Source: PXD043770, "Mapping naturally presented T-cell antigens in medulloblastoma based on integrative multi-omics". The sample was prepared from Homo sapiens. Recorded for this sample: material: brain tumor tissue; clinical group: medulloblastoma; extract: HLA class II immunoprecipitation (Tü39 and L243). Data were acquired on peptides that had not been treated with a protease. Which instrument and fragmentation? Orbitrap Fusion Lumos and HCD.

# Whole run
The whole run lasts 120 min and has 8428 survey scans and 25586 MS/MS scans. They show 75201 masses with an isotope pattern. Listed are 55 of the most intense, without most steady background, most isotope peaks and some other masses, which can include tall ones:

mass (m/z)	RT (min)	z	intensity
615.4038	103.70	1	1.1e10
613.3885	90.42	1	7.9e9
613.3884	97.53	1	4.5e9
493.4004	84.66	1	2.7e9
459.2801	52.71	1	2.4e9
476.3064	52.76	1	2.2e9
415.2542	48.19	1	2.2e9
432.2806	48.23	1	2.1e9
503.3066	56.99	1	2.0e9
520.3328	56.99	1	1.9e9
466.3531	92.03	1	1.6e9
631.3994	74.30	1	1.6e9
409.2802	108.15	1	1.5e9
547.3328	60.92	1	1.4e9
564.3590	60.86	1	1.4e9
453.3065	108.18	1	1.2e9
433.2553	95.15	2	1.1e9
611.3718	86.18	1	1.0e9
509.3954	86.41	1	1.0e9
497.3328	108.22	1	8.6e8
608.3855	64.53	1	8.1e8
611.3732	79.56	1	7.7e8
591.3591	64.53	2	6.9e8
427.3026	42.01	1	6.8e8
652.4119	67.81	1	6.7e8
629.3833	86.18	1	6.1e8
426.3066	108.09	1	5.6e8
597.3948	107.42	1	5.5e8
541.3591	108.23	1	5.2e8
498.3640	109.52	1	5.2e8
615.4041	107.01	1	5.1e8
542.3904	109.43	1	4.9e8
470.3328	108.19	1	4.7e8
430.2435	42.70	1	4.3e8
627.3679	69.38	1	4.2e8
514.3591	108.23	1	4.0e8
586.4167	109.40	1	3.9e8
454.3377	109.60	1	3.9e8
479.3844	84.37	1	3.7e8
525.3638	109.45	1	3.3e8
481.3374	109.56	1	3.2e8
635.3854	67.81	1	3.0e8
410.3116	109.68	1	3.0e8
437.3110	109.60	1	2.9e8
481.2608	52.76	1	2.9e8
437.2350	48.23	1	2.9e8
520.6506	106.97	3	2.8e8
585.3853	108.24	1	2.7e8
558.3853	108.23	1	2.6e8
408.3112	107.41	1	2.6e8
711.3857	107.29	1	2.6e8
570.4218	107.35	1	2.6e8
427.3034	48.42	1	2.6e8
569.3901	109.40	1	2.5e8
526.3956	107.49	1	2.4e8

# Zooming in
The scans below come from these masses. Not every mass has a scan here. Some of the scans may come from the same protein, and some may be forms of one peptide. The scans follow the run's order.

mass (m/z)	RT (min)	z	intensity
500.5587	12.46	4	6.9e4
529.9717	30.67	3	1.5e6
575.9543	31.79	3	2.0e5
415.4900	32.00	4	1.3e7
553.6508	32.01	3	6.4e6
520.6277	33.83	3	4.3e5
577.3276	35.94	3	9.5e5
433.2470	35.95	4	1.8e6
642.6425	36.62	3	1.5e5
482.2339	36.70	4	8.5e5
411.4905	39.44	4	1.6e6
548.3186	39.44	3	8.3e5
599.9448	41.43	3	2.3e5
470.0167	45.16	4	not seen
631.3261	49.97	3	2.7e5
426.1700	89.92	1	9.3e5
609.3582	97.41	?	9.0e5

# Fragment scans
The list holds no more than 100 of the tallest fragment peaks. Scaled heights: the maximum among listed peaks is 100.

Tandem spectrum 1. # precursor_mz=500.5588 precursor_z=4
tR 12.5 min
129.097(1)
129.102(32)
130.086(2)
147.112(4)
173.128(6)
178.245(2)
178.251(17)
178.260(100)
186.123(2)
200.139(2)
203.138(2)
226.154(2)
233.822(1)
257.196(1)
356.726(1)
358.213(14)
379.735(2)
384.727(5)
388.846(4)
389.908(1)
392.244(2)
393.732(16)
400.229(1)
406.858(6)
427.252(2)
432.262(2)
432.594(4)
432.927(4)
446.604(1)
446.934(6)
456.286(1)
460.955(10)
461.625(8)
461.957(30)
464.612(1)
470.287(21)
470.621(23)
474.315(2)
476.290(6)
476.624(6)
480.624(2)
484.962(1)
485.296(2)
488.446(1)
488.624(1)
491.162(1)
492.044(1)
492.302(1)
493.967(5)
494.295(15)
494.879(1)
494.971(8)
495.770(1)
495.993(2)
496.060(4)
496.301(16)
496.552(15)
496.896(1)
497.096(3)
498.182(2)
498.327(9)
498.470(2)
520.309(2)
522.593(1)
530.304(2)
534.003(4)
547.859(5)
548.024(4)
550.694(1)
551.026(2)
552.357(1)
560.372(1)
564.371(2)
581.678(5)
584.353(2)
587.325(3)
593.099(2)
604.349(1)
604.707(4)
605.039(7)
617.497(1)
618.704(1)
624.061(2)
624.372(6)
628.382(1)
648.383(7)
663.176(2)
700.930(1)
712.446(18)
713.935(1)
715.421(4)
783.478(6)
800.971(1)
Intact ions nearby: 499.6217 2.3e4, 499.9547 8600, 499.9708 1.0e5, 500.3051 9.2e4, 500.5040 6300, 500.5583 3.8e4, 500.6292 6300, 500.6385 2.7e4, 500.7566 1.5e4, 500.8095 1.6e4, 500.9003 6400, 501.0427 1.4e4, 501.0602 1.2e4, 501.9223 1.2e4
Labelled peaks: y1 = 147.112, y16^2+ = 800.971, y18^3+ = 581.678, y19^3+ = 624.372, b2 = 257.196, b2^2+ = 129.102, b4^2+ = 200.139, b5 = 456.286, b7 = 584.353, b8 = 712.446, b8^2+ = 356.726, y1-17 = 130.086, precursor-18^4+ = 496.060, precursor-17^4+ = 496.301, precursor-17^4+ M+1 = 496.552
Possible identities:
- KKAAGAGKVTKSAQKAQKAK - about even

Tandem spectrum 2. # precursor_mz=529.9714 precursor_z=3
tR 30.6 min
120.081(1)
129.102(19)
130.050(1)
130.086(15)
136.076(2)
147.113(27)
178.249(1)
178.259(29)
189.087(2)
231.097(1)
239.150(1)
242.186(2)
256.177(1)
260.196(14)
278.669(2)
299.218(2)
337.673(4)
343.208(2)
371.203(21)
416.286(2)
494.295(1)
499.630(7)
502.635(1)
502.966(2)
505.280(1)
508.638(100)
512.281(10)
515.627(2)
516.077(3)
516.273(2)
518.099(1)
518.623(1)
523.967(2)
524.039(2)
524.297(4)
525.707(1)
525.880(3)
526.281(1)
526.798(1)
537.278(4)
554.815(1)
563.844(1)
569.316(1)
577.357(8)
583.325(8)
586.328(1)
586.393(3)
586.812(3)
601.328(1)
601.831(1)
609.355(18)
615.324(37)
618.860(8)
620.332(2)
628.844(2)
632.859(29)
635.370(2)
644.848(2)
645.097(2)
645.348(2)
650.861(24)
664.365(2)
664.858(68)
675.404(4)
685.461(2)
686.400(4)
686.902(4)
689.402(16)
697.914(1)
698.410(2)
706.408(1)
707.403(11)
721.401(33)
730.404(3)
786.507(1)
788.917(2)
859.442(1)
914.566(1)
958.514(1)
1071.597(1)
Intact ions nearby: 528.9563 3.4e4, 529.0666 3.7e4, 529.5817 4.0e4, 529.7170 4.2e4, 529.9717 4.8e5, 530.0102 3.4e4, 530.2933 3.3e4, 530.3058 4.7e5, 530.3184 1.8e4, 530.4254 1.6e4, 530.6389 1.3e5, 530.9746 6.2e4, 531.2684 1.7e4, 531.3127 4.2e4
Labelled peaks: y1 = 147.113, y2 = 260.196, y4 = 416.286, y6 = 586.393, y7 = 685.461, y8 = 786.507, y9 = 914.566, y11^2+ = 609.355, b2 = 256.177, b3 = 371.203, b5^2+ = 337.673, b9^2+ = 537.278, b10^2+ = 586.812, b11^2+ = 615.324, b12^2+ = 664.858, b13^2+ = 721.401, y1-18 = 129.102, y1-17 = 130.086, y2-18 = 242.186, y11-64^2+ = 577.357, b2-17 = 239.150, b2-17^2+ = 120.081, a3 = 343.208, precursor-64^3+ = 508.638, precursor-18^3+ = 523.967, precursor-17^3+ = 524.297
Possible identities:
- VRDM(+15.99)RQTVAVGVIK - almost certain

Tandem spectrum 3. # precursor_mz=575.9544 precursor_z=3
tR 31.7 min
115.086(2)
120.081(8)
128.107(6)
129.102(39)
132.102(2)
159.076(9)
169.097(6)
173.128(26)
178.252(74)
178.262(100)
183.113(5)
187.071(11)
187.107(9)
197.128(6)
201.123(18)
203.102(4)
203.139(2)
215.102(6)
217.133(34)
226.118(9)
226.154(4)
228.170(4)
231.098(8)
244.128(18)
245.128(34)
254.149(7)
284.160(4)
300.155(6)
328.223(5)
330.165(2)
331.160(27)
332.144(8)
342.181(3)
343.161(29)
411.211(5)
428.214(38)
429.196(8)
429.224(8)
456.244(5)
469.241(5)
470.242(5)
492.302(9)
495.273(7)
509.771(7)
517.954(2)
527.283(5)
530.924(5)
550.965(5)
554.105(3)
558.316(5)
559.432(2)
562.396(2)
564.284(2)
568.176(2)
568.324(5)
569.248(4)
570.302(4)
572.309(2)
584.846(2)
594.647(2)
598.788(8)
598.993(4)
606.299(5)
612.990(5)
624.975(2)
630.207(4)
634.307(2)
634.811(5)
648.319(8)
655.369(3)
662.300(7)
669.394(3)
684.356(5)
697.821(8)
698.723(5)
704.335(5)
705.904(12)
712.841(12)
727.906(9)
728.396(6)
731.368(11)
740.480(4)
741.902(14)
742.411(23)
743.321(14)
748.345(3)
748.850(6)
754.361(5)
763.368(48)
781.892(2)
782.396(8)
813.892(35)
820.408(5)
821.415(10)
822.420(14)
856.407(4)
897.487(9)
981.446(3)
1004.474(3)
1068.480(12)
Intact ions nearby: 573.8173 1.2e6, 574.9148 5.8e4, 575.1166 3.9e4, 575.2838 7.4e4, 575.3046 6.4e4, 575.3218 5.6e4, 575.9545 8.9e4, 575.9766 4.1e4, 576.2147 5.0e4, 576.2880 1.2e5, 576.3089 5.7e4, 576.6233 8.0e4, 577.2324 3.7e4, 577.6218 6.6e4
Labelled peaks: y1 = 132.102, y2 = 203.139, y4 = 469.241, y5 = 606.299, y8 = 981.446, y9 = 1068.480, y10^2+ = 598.788, y11^2+ = 648.319, y12^2+ = 712.841, y13^2+ = 763.368, y14^2+ = 813.892, b2 = 201.123, y4-18^2+ = 226.118, y9-64 = 1004.474, y12-17^2+ = 704.335, y13-64^2+ = 731.368, y13-18^2+ = 754.361, y14-64^2+ = 781.892, b2-18 = 183.113, b3-18 = 284.160, a2 = 173.128, internal TEV = 330.165, internal TTE = 332.144
Possible identities:
- VTTEVKSVEM(+15.99)HHEAL - almost certain

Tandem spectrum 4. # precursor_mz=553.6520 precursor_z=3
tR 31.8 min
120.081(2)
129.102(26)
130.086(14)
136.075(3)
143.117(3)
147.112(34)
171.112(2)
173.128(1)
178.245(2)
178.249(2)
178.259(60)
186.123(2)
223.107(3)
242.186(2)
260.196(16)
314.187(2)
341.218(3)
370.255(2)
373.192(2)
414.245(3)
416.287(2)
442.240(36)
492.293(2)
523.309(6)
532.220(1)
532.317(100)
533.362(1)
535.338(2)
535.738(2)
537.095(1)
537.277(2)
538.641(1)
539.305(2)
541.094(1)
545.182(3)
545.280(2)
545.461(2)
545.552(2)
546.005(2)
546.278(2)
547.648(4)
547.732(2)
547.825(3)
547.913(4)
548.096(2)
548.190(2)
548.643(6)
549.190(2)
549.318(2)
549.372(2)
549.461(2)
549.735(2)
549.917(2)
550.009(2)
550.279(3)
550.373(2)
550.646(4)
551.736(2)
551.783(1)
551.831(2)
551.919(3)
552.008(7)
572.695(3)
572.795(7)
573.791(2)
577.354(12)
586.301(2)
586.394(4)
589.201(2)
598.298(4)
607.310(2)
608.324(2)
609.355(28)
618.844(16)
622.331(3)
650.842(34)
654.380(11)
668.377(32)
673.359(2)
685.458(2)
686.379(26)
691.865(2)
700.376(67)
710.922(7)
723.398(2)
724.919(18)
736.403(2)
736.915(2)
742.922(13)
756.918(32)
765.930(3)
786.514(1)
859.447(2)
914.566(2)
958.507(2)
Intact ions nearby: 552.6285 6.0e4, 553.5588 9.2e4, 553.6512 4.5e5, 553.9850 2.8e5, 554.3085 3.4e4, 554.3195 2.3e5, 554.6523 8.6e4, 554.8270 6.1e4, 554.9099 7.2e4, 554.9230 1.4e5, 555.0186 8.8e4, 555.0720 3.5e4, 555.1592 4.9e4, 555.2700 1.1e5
Against scan 2, the neutral mass is about 71.04 Da heavier. Shared peaks include that scan's y1, y2, y4, y6, y7, y8, y9 and y11^2+. Moved by the same mass, divided by the ion's charge: that scan's b3 to 442.240 (b4 here), b5^2+ to 373.192 (b6^2+ here), b9^2+ to 572.795 (b10^2+ here), b10^2+ to 622.331 (b11^2+ here), b11^2+ to 650.842 (b12^2+ here).
Labelled peaks: y1 = 147.112, y2 = 260.196, y4 = 416.287, y6 = 586.394, y7 = 685.458, y8 = 786.514, y9 = 914.566, y11^2+ = 609.355, b2 = 171.112, b4 = 442.240, b6^2+ = 373.192, b9^2+ = 537.277, b10^2+ = 572.795, b11^2+ = 622.331, b12^2+ = 650.842, b13^2+ = 700.376, b14^2+ = 756.918, y1-18 = 129.102, y1-17 = 130.086, y2-18 = 242.186, y11-64^2+ = 577.354, y13-17^2+ = 736.403, b13-17^2+ = 691.865, a2 = 143.117, a4 = 414.245, precursor-64^3+ = 532.317, precursor-18^3+ = 547.648
Possible identities:
- AVRDM(+15.99)RQTVAVGVIK - almost certain

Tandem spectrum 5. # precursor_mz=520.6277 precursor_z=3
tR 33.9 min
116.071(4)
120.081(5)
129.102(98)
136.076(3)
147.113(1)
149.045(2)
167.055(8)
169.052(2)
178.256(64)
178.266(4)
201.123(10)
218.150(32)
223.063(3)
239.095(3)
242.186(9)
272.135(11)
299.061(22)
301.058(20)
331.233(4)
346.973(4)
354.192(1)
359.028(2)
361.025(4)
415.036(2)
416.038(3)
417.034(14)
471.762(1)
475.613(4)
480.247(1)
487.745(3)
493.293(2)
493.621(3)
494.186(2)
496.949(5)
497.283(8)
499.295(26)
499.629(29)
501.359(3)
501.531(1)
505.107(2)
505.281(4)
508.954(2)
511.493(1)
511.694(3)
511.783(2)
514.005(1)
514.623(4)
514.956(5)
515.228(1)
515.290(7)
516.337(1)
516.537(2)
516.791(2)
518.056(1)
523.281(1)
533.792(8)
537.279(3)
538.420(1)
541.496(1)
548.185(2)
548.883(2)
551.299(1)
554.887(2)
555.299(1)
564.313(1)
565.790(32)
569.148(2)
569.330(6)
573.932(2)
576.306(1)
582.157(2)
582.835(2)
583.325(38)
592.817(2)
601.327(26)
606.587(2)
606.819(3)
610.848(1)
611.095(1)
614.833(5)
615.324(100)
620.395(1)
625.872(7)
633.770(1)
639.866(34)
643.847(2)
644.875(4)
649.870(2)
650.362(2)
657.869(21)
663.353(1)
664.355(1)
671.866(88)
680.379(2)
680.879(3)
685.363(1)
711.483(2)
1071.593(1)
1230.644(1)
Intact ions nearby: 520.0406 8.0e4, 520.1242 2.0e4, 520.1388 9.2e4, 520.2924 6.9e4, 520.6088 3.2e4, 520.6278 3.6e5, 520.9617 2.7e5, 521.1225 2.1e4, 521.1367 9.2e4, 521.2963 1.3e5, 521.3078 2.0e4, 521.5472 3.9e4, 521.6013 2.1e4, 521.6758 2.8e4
Labelled peaks: y2 = 218.150, y3 = 331.233, y12^2+ = 644.875, b2 = 272.135, b8^2+ = 487.745, b9^2+ = 537.279, b10^2+ = 565.790, b11^2+ = 615.324, b12^2+ = 671.866, y2-17 = 201.123, b12-17^2+ = 663.353, precursor-64^3+ = 499.295, precursor-18^3+ = 514.623, precursor-17^3+ = 514.956, precursor-64^3+ M+1 = 499.629, precursor-17^3+ M+1 = 515.290
Possible identities:
- RDM(+15.99)RQTVAVGVIKA - highly likely

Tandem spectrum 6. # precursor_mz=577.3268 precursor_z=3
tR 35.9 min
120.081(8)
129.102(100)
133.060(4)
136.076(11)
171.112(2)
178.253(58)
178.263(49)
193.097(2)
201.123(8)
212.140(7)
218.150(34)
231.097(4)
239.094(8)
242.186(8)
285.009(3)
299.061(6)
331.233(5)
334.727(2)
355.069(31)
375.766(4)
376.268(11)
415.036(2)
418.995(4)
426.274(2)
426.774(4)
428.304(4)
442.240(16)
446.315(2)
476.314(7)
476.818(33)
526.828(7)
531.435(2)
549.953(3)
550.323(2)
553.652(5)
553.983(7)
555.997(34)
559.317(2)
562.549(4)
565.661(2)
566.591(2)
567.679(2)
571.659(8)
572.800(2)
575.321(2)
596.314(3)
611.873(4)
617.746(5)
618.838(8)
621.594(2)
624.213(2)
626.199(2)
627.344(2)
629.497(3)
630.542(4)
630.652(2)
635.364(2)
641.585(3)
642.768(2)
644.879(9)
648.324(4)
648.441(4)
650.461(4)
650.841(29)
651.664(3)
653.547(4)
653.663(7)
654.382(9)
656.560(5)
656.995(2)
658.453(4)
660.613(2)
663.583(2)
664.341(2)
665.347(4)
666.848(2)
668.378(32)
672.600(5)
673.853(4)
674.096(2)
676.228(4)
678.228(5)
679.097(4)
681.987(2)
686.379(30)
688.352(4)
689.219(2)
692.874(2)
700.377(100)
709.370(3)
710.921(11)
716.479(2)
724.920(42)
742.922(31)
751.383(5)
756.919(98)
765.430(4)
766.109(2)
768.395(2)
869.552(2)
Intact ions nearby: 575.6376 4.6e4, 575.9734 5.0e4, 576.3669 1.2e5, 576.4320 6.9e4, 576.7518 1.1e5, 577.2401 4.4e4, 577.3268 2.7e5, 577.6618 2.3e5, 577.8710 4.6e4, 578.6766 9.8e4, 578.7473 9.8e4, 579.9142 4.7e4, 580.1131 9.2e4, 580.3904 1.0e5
Compared with scan 4, the neutral mass is about 71.02 Da heavier. Recurring here: scan 4's b2, b4, b10^2+, b12^2+, b13^2+ and b14^2+. Shifted by that mass, divided by the ion's charge: scan 4's y11^2+ to 644.879 (y12^2+ here).
Labelled peaks: y2 = 218.150, y3 = 331.233, y12^2+ = 644.879, y15^3+ = 553.652, b2 = 171.112, b4 = 442.240, b10^2+ = 572.800, b12^2+ = 650.841, b13^2+ = 700.377, b14^2+ = 756.919, y2-17 = 201.123, precursor-64^3+ = 555.997, precursor-17^3+ = 571.659, y15^3+ M+1 = 553.983
Possible identities:
- AVRDM(+15.99)RQTVAVGVIKA - highly likely

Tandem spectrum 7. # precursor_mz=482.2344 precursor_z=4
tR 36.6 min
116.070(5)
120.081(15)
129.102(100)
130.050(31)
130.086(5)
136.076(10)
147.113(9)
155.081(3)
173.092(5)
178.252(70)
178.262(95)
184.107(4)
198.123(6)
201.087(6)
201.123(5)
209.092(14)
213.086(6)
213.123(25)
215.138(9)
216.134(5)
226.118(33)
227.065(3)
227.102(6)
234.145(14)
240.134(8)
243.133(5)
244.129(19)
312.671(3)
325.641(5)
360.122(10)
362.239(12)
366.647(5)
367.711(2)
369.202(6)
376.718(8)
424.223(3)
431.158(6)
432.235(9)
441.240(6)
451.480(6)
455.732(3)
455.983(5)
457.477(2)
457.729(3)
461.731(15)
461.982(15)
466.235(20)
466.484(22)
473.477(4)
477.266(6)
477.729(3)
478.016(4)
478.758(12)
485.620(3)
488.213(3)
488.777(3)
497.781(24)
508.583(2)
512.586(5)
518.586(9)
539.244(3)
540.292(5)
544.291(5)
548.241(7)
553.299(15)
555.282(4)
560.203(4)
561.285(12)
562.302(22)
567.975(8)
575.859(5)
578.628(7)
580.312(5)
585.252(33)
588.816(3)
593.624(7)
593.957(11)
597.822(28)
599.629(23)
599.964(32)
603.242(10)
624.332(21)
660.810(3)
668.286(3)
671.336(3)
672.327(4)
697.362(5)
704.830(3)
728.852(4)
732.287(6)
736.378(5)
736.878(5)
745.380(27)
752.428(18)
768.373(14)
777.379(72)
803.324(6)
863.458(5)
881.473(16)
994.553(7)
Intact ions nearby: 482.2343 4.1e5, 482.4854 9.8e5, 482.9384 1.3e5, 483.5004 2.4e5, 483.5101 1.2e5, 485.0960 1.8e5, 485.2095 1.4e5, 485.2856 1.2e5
Labelled peaks: y1 = 147.113, y2 = 234.145, y3 = 362.239, y4 = 477.266, y5 = 624.332, y5^2+ = 312.671, y6 = 752.428, y6^2+ = 376.718, y7 = 881.473, y7^2+ = 441.240, y8 = 994.553, y8^2+ = 497.781, y9^2+ = 562.302, y10^2+ = 597.822, y11^2+ = 671.336, y12^2+ = 728.852, y13^2+ = 777.379, y13^3+ = 518.586, y14^3+ = 561.285, y15^3+ = 599.629, b1 = 130.050, b5 = 585.252, b6 = 732.287, b6^2+ = 366.647, b7 = 803.324, y1-18 = 129.102, y1-17 = 130.086, y2-18 = 216.134, y6-18^2+ = 367.711, y7-18 = 863.458, y7-18^2+ = 432.235, y8-18^2+ = 488.777, y9-18^2+ = 553.299, y10-18^2+ = 588.816, y13-64^2+ = 745.380, y13-18^2+ = 768.373, b2-18 = 227.065, b4-17^2+ = 227.102, b6-64 = 668.286, precursor-64^4+ = 466.235, precursor-18^4+ = 477.729, internal PDM(+15.99) = 360.122, internal PDM(+15.99)A = 431.158, internal PDM(+15.99)AE = 560.203, immonium F = 120.081, precursor-64^4+ M+1 = 466.484, y15^3+ M+1 = 599.964
Possible identities:
- (+42.01)-SDKPDM(+15.99)AEIEKFDKSK - almost certain

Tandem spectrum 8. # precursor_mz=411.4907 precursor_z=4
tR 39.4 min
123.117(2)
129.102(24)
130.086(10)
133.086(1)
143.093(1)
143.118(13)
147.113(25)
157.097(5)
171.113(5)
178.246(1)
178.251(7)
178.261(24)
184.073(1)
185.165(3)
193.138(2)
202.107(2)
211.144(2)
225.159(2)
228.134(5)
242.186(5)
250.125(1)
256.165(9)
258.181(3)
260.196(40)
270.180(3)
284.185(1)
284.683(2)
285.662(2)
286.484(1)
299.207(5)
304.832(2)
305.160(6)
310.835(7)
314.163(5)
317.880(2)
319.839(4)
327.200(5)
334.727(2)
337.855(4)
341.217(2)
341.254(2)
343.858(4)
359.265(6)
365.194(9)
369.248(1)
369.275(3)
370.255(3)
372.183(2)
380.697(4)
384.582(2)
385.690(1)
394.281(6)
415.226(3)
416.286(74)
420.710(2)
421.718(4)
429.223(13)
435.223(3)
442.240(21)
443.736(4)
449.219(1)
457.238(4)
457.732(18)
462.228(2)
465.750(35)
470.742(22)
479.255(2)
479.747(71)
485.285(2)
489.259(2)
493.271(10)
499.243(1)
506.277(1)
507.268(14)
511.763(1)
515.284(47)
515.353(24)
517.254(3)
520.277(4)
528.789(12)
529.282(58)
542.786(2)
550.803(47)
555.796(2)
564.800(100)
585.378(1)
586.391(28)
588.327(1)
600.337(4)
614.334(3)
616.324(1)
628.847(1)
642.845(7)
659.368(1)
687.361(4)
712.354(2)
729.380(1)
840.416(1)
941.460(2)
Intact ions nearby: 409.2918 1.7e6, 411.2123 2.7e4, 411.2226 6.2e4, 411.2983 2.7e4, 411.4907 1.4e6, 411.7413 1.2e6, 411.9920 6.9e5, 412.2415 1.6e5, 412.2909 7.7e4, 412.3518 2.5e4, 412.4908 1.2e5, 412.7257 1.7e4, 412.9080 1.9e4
Relative to scan 4, this peptide measures about 16.00 Da lighter. Recurring here: scan 4's b2, b4, y1, y2, y4 and y6. Moved by the same mass, divided by the ion's charge: scan 4's b6^2+ to 365.194, b9^2+ to 529.282, b10^2+ to 564.800, b11^2+ to 614.334, b12^2+ to 642.845.
Labelled peaks: y1 = 147.113, y2 = 260.196, y3 = 359.265, y4 = 416.286, y5 = 515.353, y5^2+ = 258.181, y6 = 586.391, b2 = 171.113, b4 = 442.240, b6 = 729.380, b6^2+ = 365.194, b7^2+ = 429.223, b7^3+ = 286.484, b8^2+ = 479.747, b9^2+ = 529.282, b10^2+ = 564.800, b11^2+ = 614.334, b12^2+ = 642.845, y1-18 = 129.102, y1-17 = 130.086, y2-18 = 242.186, y3-18 = 341.254, b6-17 = 712.354, b7-17 = 840.416, b7-17^2+ = 420.710, b8-17 = 941.460, b8-18^2+ = 470.742, b9-18^2+ = 520.277, b10-18^2+ = 555.796, a2 = 143.118, internal VG = 157.097, internal AVG = 228.134, internal VGV = 256.165, internal VAV = 270.180, internal VAVG = 327.200, internal VGVI = 369.248, internal RQTV = 485.285, internal MRQT = 517.254
Possible identities:
- AVRDMRQTVAVGVIK - almost certain

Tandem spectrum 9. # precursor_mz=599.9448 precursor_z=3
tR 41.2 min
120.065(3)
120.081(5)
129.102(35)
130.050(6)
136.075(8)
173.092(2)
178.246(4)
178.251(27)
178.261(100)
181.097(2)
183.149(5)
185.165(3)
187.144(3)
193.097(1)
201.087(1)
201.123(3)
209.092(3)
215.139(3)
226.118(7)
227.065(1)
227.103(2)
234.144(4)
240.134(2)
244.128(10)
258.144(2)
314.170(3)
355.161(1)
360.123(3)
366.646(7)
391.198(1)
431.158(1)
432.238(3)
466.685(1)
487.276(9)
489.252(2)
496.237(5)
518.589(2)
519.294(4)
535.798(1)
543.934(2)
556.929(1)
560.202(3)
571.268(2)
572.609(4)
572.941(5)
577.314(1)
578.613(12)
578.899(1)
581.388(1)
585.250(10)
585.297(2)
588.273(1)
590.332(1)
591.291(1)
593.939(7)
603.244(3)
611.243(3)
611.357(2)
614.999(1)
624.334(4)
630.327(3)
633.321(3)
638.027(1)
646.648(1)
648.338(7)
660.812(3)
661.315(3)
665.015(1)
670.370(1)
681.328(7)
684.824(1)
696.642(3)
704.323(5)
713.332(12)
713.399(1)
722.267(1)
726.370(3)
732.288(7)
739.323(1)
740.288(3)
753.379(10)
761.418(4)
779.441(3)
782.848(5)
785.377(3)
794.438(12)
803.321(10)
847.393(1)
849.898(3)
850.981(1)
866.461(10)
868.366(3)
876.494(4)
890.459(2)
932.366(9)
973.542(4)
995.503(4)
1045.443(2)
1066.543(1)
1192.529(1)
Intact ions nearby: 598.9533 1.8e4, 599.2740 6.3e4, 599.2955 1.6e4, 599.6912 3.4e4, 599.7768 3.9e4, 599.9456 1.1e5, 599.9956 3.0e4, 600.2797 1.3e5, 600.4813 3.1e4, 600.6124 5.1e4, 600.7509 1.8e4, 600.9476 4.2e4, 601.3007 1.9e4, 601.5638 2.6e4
Compared with scan 7, this peptide measures about 128.10 Da lighter. Recurring here: that scan's b1, b5, b6, b6^2+ and b7. Shifted by that mass: that scan's y3 to 234.144 (y2 here), y5 to 496.237 (y4 here), y6 to 624.334 (y5 here), y7 to 753.379 (y6 here), y8 to 866.461 (y7 here).
Labelled peaks: y2 = 234.144, y4 = 496.237, y5 = 624.334, y6 = 753.379, y7 = 866.461, y8 = 995.503, y9 = 1066.543, y12^2+ = 713.332, y13^3+ = 518.589, y14^3+ = 556.929, b1 = 130.050, b5 = 585.250, b6 = 732.288, b6^2+ = 366.646, b7 = 803.321, b8 = 932.366, b8^2+ = 466.685, b9 = 1045.443, b13^2+ = 782.848, y8-18^2+ = 489.252, y12-64^2+ = 681.328, y12-18^2+ = 704.323, b2-18 = 227.065, b3-18 = 355.161, b4-17^2+ = 227.103, b7-64 = 739.323, b8-64 = 868.366, precursor-64^3+ = 578.613, precursor-18^3+ = 593.939, internal AEI = 314.170, internal PDM(+15.99) = 360.123, internal KFD = 391.198, internal PDM(+15.99)A = 431.158, internal KFDK = 519.294, internal PDM(+15.99)AE = 560.202, immonium F = 120.081
Possible identities:
- (+42.01)-SDKPDM(+15.99)AEIEKFDKS - almost certain

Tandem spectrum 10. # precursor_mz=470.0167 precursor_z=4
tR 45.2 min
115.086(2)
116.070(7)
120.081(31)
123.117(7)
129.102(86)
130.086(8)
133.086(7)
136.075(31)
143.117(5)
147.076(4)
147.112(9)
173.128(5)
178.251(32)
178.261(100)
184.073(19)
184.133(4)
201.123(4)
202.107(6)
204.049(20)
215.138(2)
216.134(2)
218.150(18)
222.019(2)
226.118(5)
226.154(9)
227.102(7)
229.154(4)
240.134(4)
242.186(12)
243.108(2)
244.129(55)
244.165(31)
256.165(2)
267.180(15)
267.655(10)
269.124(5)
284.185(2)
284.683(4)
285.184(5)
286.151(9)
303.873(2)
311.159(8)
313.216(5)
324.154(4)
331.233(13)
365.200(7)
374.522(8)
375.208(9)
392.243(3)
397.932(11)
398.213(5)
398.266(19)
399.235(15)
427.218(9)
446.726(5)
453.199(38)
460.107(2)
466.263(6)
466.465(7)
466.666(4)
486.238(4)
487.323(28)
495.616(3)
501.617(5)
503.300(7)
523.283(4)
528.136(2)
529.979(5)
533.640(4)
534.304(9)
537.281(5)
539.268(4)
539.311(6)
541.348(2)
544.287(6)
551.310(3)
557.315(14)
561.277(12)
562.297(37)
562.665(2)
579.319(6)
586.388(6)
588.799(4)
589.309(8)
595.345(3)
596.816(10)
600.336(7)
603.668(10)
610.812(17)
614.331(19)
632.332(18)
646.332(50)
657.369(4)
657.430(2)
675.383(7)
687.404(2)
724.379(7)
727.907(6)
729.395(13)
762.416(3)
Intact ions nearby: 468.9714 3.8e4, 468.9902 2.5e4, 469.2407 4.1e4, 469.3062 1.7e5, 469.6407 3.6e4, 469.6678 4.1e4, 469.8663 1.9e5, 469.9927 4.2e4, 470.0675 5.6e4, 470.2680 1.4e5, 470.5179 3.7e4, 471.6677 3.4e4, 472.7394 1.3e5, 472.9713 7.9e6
Against scan 6, the neutral mass is about 147.08 Da heavier. The peaks in common include scan 6's y2 and y3. Shifted by that mass, divided by the ion's charge: that scan's b4 to 589.309 (b5 here), b10^2+ to 646.332 (b11^2+ here), b12^2+ to 724.379 (b13^2+ here).
Labelled peaks: y2 = 218.150, y3 = 331.233, y5 = 487.323, y5^2+ = 244.165, y6 = 586.388, y7 = 657.430, b5 = 589.309, b7^2+ = 446.726, b9^2+ = 561.277, b9^3+ = 374.522, b10^2+ = 610.812, b11^2+ = 646.332, b13^2+ = 724.379, y2-17 = 201.123, y6-17^2+ = 285.184, b5-18^2+ = 286.151, internal VGV = 256.165, immonium F = 120.081
Possible identities:
- FAVRDM(+15.99)RQTVAVGVIKA - almost certain

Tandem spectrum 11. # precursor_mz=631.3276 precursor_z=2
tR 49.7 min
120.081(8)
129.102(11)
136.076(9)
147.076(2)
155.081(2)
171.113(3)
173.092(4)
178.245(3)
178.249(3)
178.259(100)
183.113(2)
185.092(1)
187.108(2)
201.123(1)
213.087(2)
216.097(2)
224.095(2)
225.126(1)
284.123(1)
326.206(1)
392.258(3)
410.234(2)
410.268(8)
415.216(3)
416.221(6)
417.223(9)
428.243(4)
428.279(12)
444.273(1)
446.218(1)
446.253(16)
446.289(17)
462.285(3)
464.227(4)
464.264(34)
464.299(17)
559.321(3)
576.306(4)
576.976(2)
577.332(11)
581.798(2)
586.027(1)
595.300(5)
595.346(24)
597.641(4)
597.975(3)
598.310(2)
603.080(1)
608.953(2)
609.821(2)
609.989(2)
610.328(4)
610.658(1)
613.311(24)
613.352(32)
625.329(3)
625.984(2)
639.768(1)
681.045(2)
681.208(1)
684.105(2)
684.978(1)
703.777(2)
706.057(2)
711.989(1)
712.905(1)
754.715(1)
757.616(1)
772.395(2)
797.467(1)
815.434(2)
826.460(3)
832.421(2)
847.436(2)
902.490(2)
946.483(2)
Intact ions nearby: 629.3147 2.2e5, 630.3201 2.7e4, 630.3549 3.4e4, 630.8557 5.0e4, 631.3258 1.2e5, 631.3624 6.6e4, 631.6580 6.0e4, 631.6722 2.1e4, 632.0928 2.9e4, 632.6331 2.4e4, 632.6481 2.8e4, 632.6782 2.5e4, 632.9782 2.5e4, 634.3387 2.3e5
Labelled peaks: no ion series assigned
Possible identities: no confident match

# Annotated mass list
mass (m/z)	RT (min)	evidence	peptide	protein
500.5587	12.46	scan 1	KKAAGAGKVTKSAQKAQKAK (uncertain)	EEF1A1 (or a close relative), if the peptide is right
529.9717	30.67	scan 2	VRDM(+15.99)RQTVAVGVIK	EEF1A1 (or a close relative)
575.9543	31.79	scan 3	VTTEVKSVEM(+15.99)HHEAL	EEF1A1 (or a close relative)
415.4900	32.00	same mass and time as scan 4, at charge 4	AVRDM(+15.99)RQTVAVGVIK	EEF1A1 (or a close relative)
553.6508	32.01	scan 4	AVRDM(+15.99)RQTVAVGVIK	EEF1A1 (or a close relative)
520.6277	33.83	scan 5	RDM(+15.99)RQTVAVGVIKA	EEF1A1 (or a close relative)
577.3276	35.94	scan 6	AVRDM(+15.99)RQTVAVGVIKA	EEF1A1 (or a close relative)
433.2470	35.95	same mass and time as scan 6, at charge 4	AVRDM(+15.99)RQTVAVGVIKA	EEF1A1 (or a close relative)
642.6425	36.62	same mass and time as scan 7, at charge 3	(+42.01)-SDKPDM(+15.99)AEIEKFDKSK	TMSB4X
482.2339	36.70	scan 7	(+42.01)-SDKPDM(+15.99)AEIEKFDKSK	TMSB4X
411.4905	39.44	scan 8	AVRDMRQTVAVGVIK	EEF1A1 (or a close relative)
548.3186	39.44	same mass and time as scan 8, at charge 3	AVRDMRQTVAVGVIK	EEF1A1 (or a close relative)
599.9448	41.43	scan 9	(+42.01)-SDKPDM(+15.99)AEIEKFDKS	TMSB4X
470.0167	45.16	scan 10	FAVRDM(+15.99)RQTVAVGVIKA	EEF1A1 (or a close relative)
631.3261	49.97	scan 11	unlabelled	-
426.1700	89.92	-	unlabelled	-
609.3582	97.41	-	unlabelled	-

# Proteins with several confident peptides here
- Scans 2, 3, 4, 5, 6, 8 and 10: 6 peptides of Elongation factor 1-alpha 1 (EEF1A1, P68104). These scans cover residues 285-299 and 424-440 of its 462 residues. Each could also come from a close relative. Scan 1 may belong here too.
- Scans 7 and 9: 2 peptides of Thymosin beta-4 (TMSB4X, P62328). These scans cover residues 2-17 of its 44 residues.